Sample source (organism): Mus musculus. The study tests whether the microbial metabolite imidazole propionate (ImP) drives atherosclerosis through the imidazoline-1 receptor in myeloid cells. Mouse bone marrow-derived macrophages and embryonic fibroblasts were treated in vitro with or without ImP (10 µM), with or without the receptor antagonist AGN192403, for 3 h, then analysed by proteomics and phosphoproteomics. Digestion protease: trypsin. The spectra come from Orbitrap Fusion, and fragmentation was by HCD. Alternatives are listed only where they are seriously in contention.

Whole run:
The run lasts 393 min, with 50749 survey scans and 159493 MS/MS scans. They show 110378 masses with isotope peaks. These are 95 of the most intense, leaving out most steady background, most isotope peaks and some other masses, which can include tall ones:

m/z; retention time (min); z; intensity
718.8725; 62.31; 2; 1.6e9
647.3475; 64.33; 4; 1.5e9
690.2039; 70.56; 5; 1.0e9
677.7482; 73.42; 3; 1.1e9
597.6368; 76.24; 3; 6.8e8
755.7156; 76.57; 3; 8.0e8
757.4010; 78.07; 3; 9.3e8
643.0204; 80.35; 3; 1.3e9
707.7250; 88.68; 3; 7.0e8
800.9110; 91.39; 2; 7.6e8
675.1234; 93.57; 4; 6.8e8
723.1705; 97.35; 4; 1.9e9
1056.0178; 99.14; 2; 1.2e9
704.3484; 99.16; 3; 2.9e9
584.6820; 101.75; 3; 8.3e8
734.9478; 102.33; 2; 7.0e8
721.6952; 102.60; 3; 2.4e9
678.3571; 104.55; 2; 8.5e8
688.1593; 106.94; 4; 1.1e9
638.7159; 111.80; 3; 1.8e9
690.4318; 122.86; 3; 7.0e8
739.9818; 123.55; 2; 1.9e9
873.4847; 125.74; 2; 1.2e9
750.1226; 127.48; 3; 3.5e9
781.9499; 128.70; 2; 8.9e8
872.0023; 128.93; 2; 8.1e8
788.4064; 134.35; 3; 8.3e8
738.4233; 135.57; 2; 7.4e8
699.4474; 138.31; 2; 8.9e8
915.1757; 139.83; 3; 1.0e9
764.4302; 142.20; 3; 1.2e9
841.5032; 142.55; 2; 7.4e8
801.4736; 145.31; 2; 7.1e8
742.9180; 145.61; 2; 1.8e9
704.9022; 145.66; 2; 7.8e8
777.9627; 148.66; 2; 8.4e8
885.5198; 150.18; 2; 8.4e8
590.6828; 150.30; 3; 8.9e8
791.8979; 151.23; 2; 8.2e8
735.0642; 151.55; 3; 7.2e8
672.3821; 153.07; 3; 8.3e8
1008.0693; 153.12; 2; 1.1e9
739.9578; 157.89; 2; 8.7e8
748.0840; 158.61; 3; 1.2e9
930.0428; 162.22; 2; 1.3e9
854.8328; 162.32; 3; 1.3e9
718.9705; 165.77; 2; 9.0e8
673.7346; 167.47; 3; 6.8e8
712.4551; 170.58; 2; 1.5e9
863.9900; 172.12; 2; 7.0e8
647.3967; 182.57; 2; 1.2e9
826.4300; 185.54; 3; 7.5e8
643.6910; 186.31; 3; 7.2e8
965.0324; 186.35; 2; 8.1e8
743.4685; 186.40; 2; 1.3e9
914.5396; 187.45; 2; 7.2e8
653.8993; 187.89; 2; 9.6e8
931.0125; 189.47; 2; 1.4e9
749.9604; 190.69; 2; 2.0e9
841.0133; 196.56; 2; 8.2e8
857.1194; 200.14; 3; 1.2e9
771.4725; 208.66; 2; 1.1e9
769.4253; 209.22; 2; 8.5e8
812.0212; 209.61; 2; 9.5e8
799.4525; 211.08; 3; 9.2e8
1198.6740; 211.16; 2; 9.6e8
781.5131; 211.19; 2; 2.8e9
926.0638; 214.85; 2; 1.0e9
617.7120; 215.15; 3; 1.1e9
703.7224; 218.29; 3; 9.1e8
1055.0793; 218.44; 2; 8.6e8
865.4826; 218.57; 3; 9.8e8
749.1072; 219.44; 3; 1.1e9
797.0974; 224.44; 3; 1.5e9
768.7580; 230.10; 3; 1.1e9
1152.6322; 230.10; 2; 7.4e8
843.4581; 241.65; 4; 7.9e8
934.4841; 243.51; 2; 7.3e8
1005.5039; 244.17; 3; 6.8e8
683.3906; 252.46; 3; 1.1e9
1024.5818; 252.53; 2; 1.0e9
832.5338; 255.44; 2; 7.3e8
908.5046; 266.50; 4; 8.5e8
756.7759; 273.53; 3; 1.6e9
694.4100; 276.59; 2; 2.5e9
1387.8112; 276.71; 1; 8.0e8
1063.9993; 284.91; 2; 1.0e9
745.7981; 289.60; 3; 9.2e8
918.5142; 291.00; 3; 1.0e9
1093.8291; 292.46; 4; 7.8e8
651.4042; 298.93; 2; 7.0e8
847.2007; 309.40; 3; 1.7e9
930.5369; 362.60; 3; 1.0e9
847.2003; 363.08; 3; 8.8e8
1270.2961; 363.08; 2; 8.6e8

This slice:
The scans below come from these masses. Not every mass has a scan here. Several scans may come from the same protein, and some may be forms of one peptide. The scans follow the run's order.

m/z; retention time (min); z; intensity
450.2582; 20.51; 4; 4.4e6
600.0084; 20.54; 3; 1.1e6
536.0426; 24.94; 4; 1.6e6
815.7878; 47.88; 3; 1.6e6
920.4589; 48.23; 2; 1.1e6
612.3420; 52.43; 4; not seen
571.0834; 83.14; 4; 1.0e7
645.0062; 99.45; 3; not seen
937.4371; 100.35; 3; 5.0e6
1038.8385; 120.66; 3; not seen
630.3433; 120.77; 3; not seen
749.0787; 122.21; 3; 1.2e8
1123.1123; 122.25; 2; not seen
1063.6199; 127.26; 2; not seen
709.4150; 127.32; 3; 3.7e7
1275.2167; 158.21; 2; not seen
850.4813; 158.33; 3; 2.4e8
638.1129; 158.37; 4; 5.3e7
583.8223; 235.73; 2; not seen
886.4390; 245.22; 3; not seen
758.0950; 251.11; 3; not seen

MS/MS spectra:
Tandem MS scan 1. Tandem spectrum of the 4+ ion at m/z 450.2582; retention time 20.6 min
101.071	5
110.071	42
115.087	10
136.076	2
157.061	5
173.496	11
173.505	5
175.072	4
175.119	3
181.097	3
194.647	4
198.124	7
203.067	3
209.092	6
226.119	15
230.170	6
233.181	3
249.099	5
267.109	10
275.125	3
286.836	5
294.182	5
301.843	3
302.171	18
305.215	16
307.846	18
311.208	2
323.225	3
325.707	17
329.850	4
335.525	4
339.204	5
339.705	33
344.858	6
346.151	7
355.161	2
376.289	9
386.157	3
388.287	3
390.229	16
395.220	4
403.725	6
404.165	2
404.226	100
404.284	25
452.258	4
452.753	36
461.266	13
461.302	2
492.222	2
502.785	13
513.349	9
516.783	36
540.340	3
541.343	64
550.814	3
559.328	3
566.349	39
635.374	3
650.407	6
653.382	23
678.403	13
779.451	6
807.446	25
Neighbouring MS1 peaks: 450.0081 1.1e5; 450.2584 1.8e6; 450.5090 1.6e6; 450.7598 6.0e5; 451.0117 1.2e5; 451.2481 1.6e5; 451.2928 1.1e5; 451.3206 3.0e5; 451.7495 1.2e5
Marked peaks: 404.226 b4(2+), 541.343 b2, 110.071 imm. H, 566.349 y2, 516.783 b6(2+), 452.753 b5(2+), 339.705 b3(2+), 807.446 b4, 404.284 b1, 653.382 y3, 302.171 b5(3+), 305.215 cleaved tag, 226.119 internal PQ, 678.403 b3, 267.109 internal HE, 513.349 a2, 376.289 a1, 198.124 internal PQ-28, 779.451 a4, 344.858 b6(3+), 650.407 a3, 339.204 internal PQL, 249.099 internal HE-18, 101.071 imm. Q, 175.072 internal SD-28, 395.220 b4-18(2+), 275.125 internal HH, 635.374 y3-18, 203.067 internal SD, 492.222 internal HEPQ, 355.161 internal EPQ
Leading candidate: [+304.2071]-VHHEPQLSDK[+304.2071] (0.99)

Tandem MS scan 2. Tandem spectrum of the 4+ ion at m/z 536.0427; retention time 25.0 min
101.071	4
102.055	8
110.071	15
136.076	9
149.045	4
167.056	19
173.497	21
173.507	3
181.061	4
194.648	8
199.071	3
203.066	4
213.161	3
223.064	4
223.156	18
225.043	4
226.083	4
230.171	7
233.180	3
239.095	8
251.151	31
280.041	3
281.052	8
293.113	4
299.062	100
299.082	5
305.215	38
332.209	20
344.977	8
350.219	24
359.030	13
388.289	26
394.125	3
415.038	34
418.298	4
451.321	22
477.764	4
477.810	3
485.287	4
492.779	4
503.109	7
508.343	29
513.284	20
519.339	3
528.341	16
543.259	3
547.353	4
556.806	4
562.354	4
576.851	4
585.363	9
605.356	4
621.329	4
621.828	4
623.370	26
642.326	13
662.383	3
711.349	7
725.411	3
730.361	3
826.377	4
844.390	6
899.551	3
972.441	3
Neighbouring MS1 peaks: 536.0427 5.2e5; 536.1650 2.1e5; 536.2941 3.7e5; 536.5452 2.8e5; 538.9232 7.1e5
Marked peaks: 305.215 cleaved tag, 251.151 b2, 508.343 y2, 623.370 y3, 350.219 b3, 451.321 y1, 332.209 b3-18, 513.284 b4, 223.156 a2, 528.341 y4(2+), 110.071 imm. H, 642.326 b5, 585.363 y5(2+), 136.076 imm. Y, 102.055 imm. E, 711.349 b6-18, 844.390 b7, 485.287 a4, 293.113 internal YE, 203.066 internal SD, 547.353 internal NK[+304.2071], 605.356 y3-18, 576.851 y5-17(2+), 101.071 imm. Q, 826.377 b7-18, 662.383 internal NK[+304.2071]D, 972.441 b8, 519.339 y4-18(2+), 213.161 internal LV
Leading candidate: HLVYESDQNK[+304.2071]DGK[+304.2071] (0.99)

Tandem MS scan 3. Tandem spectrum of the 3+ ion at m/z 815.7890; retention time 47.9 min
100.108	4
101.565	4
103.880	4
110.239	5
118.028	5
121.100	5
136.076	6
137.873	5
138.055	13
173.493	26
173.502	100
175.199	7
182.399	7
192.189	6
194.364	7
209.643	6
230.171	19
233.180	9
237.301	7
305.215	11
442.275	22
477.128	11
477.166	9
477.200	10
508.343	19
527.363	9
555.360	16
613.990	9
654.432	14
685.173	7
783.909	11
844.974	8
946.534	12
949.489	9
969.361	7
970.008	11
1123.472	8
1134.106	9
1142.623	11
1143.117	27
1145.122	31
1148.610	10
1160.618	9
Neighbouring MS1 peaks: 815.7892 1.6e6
Relative to scan 2, the neutral mass is about 304.20 Da heavier. Shared peaks include that scan's y2. Shifted by that mass: scan 2's b2 to 555.360, b3 to 654.432, b5 to 946.534.
Marked peaks: 442.275 b1, 508.343 y2, 555.360 b2, 654.432 b3, 946.534 b5, 305.215 cleaved tag, 527.363 a2, 136.076 imm. Y
Leading candidate: [+304.2071]-HLVYESDQNK[+304.2071]DGK[+304.2071] (0.99)

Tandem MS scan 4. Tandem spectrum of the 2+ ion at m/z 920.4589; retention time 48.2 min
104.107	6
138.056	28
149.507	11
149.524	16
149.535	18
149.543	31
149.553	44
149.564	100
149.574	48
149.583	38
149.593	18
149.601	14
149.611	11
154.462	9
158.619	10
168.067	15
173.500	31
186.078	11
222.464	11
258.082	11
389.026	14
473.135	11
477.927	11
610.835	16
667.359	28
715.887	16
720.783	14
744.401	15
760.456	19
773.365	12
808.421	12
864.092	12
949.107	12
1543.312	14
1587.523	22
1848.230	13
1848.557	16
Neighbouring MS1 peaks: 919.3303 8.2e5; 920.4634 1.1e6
Marked peaks: no ion series assigned
Leading candidate: no reliable match

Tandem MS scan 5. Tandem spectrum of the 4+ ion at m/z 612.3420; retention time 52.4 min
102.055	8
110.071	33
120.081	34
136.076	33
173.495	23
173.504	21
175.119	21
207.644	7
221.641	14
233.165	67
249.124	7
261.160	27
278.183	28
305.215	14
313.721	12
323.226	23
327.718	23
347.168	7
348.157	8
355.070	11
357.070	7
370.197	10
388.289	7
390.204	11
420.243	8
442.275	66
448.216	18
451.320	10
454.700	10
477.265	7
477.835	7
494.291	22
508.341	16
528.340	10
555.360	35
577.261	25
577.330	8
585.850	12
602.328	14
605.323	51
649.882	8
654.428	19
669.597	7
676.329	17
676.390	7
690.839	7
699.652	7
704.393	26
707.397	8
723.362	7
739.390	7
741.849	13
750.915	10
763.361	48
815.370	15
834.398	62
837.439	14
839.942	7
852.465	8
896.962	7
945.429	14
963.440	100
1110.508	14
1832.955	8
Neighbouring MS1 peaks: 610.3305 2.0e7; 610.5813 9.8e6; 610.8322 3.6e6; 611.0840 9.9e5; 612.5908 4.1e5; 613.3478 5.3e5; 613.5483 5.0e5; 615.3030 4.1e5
Compared with scan 3, the neutral mass is about 0.99 Da heavier. The peaks in common include that scan's b1, b2, b3 and y2.
Marked peaks: 442.275 b1, 555.360 b2, 136.076 imm. Y, 110.071 imm. H, 278.183 b2(2+), 327.718 b3(2+), 654.428 b3, 508.341 y2, 221.641 b1(2+), 305.215 cleaved tag, 585.850 y5(2+), 750.915 y8(2+), 528.340 y4(2+), 451.320 y1, 102.055 imm. E, 649.882 y6(2+), 707.397 y7(2+), 896.962 y10(2+)
Leading candidate: [+304.2071]-HLVYESDQN[+0.9840]K[+304.2071]DGK[+304.2071] (0.90); alternatively [+304.2071]-HLVYESDQ[+0.9840]NK[+304.2071]DGK[+304.2071] (0.05)
These differ only in where the modification sits.

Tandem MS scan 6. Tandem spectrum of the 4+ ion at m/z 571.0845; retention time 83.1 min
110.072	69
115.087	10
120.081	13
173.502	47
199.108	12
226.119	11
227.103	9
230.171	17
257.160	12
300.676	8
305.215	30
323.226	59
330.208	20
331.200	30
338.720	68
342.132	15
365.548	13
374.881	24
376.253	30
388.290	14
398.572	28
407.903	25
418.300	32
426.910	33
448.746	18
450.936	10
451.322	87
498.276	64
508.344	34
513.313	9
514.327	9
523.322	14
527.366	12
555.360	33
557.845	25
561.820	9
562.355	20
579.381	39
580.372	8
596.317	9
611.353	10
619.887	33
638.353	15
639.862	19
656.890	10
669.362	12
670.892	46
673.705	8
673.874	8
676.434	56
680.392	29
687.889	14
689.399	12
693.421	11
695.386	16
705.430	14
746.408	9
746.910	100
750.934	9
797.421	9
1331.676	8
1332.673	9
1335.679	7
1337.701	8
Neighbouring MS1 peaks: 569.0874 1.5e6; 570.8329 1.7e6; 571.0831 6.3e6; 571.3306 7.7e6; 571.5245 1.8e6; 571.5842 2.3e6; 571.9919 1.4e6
Marked peaks: 451.322 y1, 110.072 imm. H, 555.360 b2, 619.887 y5(2+), 418.300 b1, 305.215 cleaved tag, 562.355 y2-18, 448.746 b5(2+), 342.132 internal PED, 120.081 imm. F, 527.366 a2, 693.421 y6(2+), 750.934 y7(2+)
Leading candidate: [+304.2071]-LHPEDFPEK[+304.2071]EK[+304.2071] (0.90)

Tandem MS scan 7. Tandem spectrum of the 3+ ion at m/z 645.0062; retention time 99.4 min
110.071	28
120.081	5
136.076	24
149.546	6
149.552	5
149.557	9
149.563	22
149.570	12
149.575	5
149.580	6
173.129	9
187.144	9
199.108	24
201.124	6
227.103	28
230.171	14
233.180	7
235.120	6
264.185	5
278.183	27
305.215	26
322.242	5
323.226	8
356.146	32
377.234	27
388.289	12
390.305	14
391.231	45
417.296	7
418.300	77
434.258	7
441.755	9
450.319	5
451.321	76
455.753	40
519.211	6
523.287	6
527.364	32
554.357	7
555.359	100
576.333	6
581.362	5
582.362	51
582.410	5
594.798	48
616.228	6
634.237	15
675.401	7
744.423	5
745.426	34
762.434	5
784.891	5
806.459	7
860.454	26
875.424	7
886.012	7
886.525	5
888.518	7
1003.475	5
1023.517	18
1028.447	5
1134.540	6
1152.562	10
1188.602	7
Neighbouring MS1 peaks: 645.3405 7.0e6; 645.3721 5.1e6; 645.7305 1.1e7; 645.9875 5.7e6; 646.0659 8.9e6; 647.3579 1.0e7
Marked peaks: 555.359 b2, 418.300 b1, 451.321 y1, 582.362 y2, 594.798 b7(2+), 391.231 b4(2+), 455.753 b5(2+), 745.426 y3, 356.146 internal PEE, 527.364 a2, 110.071 imm. H, 227.103 internal PE, 278.183 b2(2+), 305.215 cleaved tag, 860.454 y4, 199.108 internal PE-28, 136.076 imm. Y, 1023.517 y5, 634.237 internal PEEYD, 390.305 a1, 1152.562 y6, 519.211 internal PEEY, 1134.540 y6-18, 235.120 internal HP
Leading candidate: [+304.2071]-LHPEEYDYMK[+304.2071] (0.99)

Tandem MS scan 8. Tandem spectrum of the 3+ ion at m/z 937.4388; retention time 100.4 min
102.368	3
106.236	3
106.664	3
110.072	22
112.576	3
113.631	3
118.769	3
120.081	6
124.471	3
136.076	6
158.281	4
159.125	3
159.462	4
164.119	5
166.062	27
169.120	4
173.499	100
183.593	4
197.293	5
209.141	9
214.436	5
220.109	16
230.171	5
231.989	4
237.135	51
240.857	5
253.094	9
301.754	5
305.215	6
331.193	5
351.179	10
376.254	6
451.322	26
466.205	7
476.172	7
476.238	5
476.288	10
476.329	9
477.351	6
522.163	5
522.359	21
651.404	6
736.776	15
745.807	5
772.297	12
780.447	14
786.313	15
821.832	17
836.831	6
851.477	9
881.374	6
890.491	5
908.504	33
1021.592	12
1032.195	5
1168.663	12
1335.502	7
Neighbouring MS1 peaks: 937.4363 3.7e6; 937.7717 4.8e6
Marked peaks: 237.135 b2, 908.504 y6, 451.322 y1, 110.072 imm. H, 522.359 y2, 821.832 b14(2+), 786.313 b13(2+), 780.447 y4, 1168.663 y8, 1021.592 y7, 351.179 b3, 851.477 y5, 253.094 internal DH, 209.141 a2, 466.205 b4, 651.404 y3, 120.081 imm. F, 136.076 imm. Y, 305.215 cleaved tag, 890.491 y6-18
Leading candidate: VHNDAQNFDYDHDAFLGAEEAK[+304.2071] (0.99)

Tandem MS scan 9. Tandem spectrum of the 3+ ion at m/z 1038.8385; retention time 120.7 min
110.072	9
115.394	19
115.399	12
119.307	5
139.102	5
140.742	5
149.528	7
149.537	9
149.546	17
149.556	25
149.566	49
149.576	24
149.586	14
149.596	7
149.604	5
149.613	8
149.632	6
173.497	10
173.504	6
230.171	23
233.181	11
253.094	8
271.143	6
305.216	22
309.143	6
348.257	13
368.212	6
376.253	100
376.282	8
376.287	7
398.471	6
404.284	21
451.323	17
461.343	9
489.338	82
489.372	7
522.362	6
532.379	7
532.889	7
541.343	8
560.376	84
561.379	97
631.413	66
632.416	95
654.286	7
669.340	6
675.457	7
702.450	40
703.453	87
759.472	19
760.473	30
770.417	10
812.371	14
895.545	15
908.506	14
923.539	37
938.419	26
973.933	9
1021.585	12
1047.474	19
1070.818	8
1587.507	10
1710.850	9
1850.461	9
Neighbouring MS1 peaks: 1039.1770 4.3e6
Relative to scan 8, this peptide measures about 304.20 Da heavier. Recurring here: that scan's y1, y2, y6 and y7. Moved by the same mass, divided by the ion's charge: that scan's b2 to 541.343, b4 to 770.417, b13(2+) to 938.419, b14(2+) to 973.933.
Marked peaks: 938.419 b13(2+), 305.216 cleaved tag, 404.284 b1, 1047.474 b15(2+), 451.323 y1, 908.506 y6, 812.371 b11(2+), 1021.585 y7, 770.417 b4, 973.933 b14(2+), 110.072 imm. H, 541.343 b2, 376.287 a1, 522.362 y2
Leading candidate: [+304.2071]-VHNDAQNFDYDHDAFLGAEEAK[+304.2071] (0.90)

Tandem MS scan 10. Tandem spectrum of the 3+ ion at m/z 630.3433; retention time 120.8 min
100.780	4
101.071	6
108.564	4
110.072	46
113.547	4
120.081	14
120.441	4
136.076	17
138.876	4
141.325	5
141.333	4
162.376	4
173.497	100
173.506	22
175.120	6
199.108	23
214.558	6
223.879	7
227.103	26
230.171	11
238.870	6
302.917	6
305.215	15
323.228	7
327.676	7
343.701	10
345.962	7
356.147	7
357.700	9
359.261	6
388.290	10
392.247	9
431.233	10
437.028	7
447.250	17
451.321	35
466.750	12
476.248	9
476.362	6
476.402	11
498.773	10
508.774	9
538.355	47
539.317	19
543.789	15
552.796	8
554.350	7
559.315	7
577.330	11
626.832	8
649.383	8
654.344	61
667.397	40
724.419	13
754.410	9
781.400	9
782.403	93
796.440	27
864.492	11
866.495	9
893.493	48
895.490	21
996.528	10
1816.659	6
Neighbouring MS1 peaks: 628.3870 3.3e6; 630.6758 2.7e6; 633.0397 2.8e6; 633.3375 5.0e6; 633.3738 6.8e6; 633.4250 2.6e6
Marked peaks: 782.403 b4, 654.344 b3, 893.493 y5, 538.355 y2, 667.397 y3, 451.321 y1, 796.440 y4, 227.103 internal PE, 199.108 internal TP, 895.490 b5, 539.317 b2, 447.250 y5(2+), 305.215 cleaved tag, 120.081 imm. F, 996.528 b6, 754.410 a4, 392.247 b1, 649.383 y3-18, 356.147 internal PEE, 101.071 imm. Q
Leading candidate: [+304.2071]-SFDQLTPEESK[+304.2071] (0.99)

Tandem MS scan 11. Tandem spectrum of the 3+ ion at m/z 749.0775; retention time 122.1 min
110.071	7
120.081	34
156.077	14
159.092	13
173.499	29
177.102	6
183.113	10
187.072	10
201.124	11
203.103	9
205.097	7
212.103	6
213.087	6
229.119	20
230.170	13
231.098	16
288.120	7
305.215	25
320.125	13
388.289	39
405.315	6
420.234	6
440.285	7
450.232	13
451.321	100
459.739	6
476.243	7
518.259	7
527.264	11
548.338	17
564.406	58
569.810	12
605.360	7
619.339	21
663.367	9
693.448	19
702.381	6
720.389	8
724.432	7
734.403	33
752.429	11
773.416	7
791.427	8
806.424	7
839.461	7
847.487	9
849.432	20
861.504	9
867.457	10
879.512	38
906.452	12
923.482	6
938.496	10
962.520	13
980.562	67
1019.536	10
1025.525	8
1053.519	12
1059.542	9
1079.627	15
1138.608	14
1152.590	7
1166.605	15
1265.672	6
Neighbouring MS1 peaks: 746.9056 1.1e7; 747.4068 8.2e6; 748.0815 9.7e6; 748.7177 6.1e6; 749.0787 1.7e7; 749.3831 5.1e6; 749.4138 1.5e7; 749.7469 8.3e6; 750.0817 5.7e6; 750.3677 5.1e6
Marked peaks: 451.321 y1, 980.562 y6, 564.406 y2, 879.512 y5, 120.081 imm. F, 734.403 internal DADK[+304.2071], 305.215 cleaved tag, 229.119 b2, 693.448 y3, 548.338 internal DK[+304.2071], 231.098 internal TE, 1166.605 b8, 1079.627 y7, 1138.608 a8, 962.520 b6, 320.125 internal DGF, 752.429 internal K[+304.2071]DGF, 201.124 a2, 187.072 internal DA, 1019.536 b7, 203.103 internal TE-28, 861.504 y5-18, 663.367 internal DK[+304.2071]D, 847.487 b5, 720.389 internal DK[+304.2071]DG, 288.120 internal TEG, 605.360 internal K[+304.2071]DG, 205.097 internal GF, 213.087 internal TE-18, 177.102 internal GF-28, 1265.672 b9
Leading candidate: IDADK[+304.2071]DGFVTEGELK[+304.2071] (0.99)

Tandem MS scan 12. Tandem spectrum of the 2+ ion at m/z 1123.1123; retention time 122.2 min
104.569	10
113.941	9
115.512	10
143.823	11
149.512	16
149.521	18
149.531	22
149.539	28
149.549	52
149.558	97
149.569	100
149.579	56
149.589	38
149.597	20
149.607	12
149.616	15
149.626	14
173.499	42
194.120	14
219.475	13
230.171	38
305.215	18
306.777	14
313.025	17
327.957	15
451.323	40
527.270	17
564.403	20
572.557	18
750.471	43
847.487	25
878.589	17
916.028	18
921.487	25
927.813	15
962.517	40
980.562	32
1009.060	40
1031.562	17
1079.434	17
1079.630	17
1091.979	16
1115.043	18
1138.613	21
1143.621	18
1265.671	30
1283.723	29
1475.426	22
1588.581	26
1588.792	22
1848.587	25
Same neutral mass as scan 11, in a different charge state and at about the same time. Shared peaks include scan 11's b5, b6, b9, y1, y2, y6 and y7.
Marked peaks: 750.471 y4, 451.323 y1, 1009.060 y13(2+), 962.517 b6, 980.562 y6, 1265.671 b9, 1283.723 y9, 847.487 b5, 564.403 y2, 916.028 y11(2+), 305.215 cleaved tag, 1079.630 y7
Leading candidate: IDADK[+304.2071]DGFVTEGELK[+304.2071] (0.99)

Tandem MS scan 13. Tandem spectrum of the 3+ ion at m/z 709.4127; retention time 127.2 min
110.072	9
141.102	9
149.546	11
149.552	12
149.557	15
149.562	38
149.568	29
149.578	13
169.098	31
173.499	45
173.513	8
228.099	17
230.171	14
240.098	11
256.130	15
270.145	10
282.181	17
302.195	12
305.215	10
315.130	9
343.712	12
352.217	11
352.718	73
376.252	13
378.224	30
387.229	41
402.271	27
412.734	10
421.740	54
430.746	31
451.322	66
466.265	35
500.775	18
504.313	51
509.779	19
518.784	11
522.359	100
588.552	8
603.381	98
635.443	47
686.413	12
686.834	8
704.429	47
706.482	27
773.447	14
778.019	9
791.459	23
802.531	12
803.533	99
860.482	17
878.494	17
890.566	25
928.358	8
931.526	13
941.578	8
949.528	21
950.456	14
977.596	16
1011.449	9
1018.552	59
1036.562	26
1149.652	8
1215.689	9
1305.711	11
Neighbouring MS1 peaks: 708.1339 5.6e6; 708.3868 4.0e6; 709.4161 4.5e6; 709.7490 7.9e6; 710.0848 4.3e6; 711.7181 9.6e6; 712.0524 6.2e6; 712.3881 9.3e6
Marked peaks: 522.359 y2, 803.533 y5, 603.381 b4, 451.322 y1, 1018.552 b9-18, 504.313 b3, 704.429 b5, 635.443 y3, 169.098 internal PA, 402.271 y5(2+), 706.482 y4, 1036.562 b9, 890.566 y6, 791.459 b6, 949.528 b8, 860.482 b7-18, 878.494 b7, 282.181 internal PAL, 977.596 y7, 256.130 internal SPA, 773.447 b6-18, 931.526 b8-18, 376.252 b1, 686.413 b5-18, 1305.711 b12-18, 305.215 cleaved tag, 141.102 internal PA-28, 1149.652 b10
Leading candidate: [+304.2071]-AGAVTSSASLSSPALAK[+304.2071] (0.99)

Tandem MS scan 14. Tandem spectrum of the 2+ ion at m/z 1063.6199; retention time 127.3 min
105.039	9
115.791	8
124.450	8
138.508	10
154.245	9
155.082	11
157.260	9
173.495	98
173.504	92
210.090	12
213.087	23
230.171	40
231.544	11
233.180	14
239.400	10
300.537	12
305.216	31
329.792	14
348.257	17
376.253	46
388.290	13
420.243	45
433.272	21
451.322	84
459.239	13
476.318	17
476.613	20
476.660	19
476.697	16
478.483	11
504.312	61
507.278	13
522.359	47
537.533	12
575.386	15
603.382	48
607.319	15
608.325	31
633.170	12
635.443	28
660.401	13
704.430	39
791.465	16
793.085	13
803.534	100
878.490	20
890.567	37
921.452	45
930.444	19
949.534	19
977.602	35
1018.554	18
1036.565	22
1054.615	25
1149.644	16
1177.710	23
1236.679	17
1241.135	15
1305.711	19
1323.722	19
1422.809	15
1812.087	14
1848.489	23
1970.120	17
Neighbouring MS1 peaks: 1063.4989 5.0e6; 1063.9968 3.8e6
Same neutral mass as scan 13, at another charge and at about the same time. Recurring here: that scan's b9, b10, y1, y2, y3, y5, y6 and y7.
Marked peaks: 803.534 y5, 451.322 y1, 504.312 b3, 603.382 b4, 522.359 y2, 376.253 b1, 704.430 b5, 890.567 y6, 977.602 y7, 305.216 cleaved tag, 635.443 y3, 1054.615 precursor-18(2+), 1177.710 y9, 1036.565 b9, 433.272 b2, 878.490 b7, 1305.711 b12-18, 1323.722 b12, 949.534 b8, 1018.554 b9-18, 348.257 a1, 1236.679 b11, 476.318 a3, 1149.644 b10, 791.465 b6, 575.386 a4, 1422.809 y12
Leading candidate: [+304.2071]-AGAVTSSASLSSPALAK[+304.2071] (0.99)

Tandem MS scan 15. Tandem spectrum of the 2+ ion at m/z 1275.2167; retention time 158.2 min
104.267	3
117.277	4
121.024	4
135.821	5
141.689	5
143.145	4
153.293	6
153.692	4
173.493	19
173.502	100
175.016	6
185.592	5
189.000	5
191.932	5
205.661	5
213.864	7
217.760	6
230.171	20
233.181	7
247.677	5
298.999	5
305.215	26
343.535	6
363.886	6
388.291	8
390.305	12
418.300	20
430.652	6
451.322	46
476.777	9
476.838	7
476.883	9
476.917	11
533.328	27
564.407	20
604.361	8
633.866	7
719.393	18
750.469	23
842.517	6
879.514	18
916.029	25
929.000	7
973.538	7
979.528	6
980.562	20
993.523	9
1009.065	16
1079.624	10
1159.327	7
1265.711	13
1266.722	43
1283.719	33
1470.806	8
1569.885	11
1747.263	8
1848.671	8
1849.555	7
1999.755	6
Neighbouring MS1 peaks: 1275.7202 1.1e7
Compared with scan 11, the neutral mass is about 304.21 Da heavier. The peaks in common include scan 11's y1, y2, y5, y6 and y7. Moved by the same mass: scan 11's b2 to 533.328, b6 to 1266.722, b8 to 1470.806, b9 to 1569.885.
Marked peaks: 451.322 y1, 1266.722 b6, 1283.719 y9, 533.328 b2, 305.215 cleaved tag, 916.029 y11(2+), 750.469 y4, 564.407 y2, 418.300 b1, 980.562 y6, 879.514 y5, 719.393 b4, 1009.065 y13(2+), 1265.711 y9-18, 390.305 a1, 1569.885 b9, 1079.624 y7, 993.523 b13(2+), 1470.806 b8, 604.361 b3, 973.538 y12(2+), 929.000 b12(2+)
Leading candidate: [+304.2071]-IDADK[+304.2071]DGFVTEGELK[+304.2071] (0.99)

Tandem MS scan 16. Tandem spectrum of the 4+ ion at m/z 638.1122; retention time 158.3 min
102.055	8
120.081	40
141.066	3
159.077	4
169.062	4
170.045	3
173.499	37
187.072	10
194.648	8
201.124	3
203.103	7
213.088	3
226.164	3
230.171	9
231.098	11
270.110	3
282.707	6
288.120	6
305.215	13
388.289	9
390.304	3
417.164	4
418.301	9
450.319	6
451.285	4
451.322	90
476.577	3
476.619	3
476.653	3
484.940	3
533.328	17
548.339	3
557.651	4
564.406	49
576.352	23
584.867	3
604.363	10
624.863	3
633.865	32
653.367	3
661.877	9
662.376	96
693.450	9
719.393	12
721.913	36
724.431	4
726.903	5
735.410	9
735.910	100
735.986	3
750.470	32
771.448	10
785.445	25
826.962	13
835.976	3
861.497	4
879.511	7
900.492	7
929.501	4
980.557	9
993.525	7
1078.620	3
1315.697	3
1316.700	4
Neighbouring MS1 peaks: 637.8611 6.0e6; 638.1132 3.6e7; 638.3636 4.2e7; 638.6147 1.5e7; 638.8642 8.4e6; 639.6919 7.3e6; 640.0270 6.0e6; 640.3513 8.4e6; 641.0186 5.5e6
The same neutral mass as scan 15, in a different charge state and at about the same time. Recurring here: that scan's b3, b4, b13(2+), y1, y2, y4, y5 and y6.
Marked peaks: 735.910 b8(2+), 662.376 b7(2+), 451.322 y1, 564.406 y2, 120.081 imm. F, 750.470 y4, 633.865 b6(2+), 785.445 b9(2+), 576.352 b5(2+), 533.328 b2, 826.962 b10-18(2+), 305.215 cleaved tag, 719.393 b4, 231.098 internal TE, 187.072 internal DA, 604.363 b3, 418.301 b1, 980.557 y6, 693.450 y3, 102.055 imm. E, 879.511 y5, 900.492 b11(2+), 993.525 b13(2+), 203.103 internal TE-28, 288.120 internal TEG, 282.707 y2(2+), 726.903 b8-18(2+), 159.077 internal DA-28, 417.164 internal TEGE, 861.497 y5-18, 201.124 internal VT, 653.367 b7-18(2+), 390.304 a1, 213.088 internal TE-18, 270.110 internal TEG-18, 226.164 y1(2+), 835.976 b10(2+), 548.339 internal DK[+304.2071], 624.863 b6-18(2+)
Leading candidate: [+304.2071]-IDADK[+304.2071]DGFVTEGELK[+304.2071] (0.99)

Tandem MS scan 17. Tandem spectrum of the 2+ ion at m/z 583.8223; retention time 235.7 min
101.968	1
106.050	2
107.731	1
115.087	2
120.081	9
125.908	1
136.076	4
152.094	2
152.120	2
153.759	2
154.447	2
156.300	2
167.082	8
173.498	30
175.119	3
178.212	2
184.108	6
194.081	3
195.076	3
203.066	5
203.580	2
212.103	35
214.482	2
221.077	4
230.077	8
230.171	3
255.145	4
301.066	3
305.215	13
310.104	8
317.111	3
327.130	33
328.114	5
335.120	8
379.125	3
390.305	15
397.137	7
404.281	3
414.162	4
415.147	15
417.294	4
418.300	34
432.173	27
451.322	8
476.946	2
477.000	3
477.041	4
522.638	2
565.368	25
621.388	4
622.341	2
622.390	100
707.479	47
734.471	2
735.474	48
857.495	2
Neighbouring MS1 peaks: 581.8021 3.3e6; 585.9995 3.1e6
Marked peaks: 622.390 b3, 735.474 b4, 707.479 a4, 212.103 internal PN, 418.300 b1, 327.130 internal PND, 432.173 y4, 565.368 b2, 415.147 y4-17, 390.305 a1, 305.215 cleaved tag, 120.081 imm. F, 230.077 internal ND, 335.120 y3, 184.108 internal PN-28, 203.066 y2-18, 221.077 y2, 414.162 y4-18, 317.111 y3-18, 106.050 y1
Leading candidate: [+304.2071]-LFGLPNDS (0.99)

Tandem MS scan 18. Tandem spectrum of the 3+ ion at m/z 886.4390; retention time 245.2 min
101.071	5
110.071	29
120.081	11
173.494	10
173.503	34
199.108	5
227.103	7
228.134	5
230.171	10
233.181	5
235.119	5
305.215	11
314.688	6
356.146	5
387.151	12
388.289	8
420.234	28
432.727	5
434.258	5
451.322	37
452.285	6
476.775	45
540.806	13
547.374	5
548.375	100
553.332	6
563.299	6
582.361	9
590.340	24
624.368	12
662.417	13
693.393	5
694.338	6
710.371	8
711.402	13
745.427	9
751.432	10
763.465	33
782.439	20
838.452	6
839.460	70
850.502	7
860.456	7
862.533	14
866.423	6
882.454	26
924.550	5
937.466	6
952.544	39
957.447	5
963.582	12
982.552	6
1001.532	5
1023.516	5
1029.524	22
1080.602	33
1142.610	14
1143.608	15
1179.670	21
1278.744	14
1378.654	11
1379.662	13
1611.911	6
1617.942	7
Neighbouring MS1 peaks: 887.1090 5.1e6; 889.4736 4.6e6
Relative to scan 7, the neutral mass is about 724.30 Da heavier. The peaks in common include scan 7's y1, y2, y3, y4 and y5. Shifted by that mass: that scan's b1 to 1142.610 (b7 here).
Marked peaks: 451.322 y1, 110.071 imm. H, 882.454 b5, 1029.524 b6, 1143.608 b7 13C, 1142.610 b7, 1379.662 y8 13C, 305.215 cleaved tag, 1378.654 y8, 120.081 imm. F, 582.361 y2, 745.427 y3, 710.371 b3, 860.456 y4, 563.299 b2, 434.258 b1, 1023.516 y5, 1001.532 a6, 356.146 internal PEE
Leading candidate: [+304.2071]-EEFTAFLHPEEYDYMK[+304.2071] (0.99)

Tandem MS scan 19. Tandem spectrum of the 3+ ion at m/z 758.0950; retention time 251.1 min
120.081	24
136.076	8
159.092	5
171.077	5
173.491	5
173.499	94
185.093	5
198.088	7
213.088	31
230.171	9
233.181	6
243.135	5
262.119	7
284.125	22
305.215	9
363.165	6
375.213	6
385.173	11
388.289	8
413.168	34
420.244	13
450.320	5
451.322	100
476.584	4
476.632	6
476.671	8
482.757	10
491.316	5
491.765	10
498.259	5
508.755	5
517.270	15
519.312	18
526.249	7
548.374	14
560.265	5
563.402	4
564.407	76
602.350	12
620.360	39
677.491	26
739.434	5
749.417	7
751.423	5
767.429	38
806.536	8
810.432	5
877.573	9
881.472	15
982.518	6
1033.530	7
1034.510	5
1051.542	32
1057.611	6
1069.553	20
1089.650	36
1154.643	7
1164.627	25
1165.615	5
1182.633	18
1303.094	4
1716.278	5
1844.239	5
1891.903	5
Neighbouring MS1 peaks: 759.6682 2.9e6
Marked peaks: 451.322 y1, 564.407 y2, 620.360 b3, 767.429 b4, 1089.650 y7, 413.168 internal PDAE, 1051.542 b7-18, 213.088 internal PD, 677.491 y3, 1164.627 b8-18, 120.081 imm. F, 284.125 internal PDA, 1069.553 b7, 519.312 b2, 1182.633 b8, 881.472 b5, 420.244 b1, 602.350 b3-18, 877.573 y5, 305.215 cleaved tag, 806.536 y4, 526.249 internal PDAEI, 749.417 b4-18, 1154.643 a8, 262.119 internal FN, 982.518 b6, 363.165 internal TFN, 491.316 a2, 739.434 a4, 243.135 internal EI, 1165.615 b8-17, 185.093 internal PD-28
Leading candidate: [+304.2071]-DVTFNTSLPDAEILK[+304.2071] at M+1 (0.99)

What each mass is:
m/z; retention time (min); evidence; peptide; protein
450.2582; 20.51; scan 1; [+304.2071]-VHHEPQLSDK[+304.2071]; Calu
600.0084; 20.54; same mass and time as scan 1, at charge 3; [+304.2071]-VHHEPQLSDK[+304.2071]; Calu
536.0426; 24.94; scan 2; HLVYESDQNK[+304.2071]DGK[+304.2071]; Calu
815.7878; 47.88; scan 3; [+304.2071]-HLVYESDQNK[+304.2071]DGK[+304.2071]; Calu
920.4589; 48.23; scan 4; unassigned; -
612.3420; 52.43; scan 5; [+304.2071]-HLVYESDQN[+0.9840]K[+304.2071]DGK[+304.2071] (site uncertain); Calu
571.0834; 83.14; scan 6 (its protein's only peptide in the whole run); [+304.2071]-LHPEDFPEK[+304.2071]EK[+304.2071]; Ndufc2 (rests on one peptide)
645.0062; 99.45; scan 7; [+304.2071]-LHPEEYDYMK[+304.2071]; Calu
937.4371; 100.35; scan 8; VHNDAQNFDYDHDAFLGAEEAK[+304.2071]; Calu
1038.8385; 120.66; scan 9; [+304.2071]-VHNDAQNFDYDHDAFLGAEEAK[+304.2071]; Calu
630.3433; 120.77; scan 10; [+304.2071]-SFDQLTPEESK[+304.2071]; Calu
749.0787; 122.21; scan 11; IDADK[+304.2071]DGFVTEGELK[+304.2071]; a variant or close relative of Calu
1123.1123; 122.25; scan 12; IDADK[+304.2071]DGFVTEGELK[+304.2071]; a variant or close relative of Calu
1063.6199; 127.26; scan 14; [+304.2071]-AGAVTSSASLSSPALAK[+304.2071]; Tcof1
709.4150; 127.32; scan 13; [+304.2071]-AGAVTSSASLSSPALAK[+304.2071]; Tcof1
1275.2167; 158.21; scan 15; [+304.2071]-IDADK[+304.2071]DGFVTEGELK[+304.2071]; a variant or close relative of Calu
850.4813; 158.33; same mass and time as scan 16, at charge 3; [+304.2071]-IDADK[+304.2071]DGFVTEGELK[+304.2071]; a variant or close relative of Calu
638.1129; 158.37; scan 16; [+304.2071]-IDADK[+304.2071]DGFVTEGELK[+304.2071]; a variant or close relative of Calu
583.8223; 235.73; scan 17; [+304.2071]-LFGLPNDS; Thoc3
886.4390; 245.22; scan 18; [+304.2071]-EEFTAFLHPEEYDYMK[+304.2071]; Calu
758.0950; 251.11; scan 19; [+304.2071]-DVTFNTSLPDAEILK[+304.2071] at M+1; Map3k20

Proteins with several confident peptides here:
- Scans 1, 2, 3, 5, 7, 8, 9, 10, 11, 12, 15, 16 and 18: 7 peptides of Calumenin (Calu, O35887) or of its close relatives.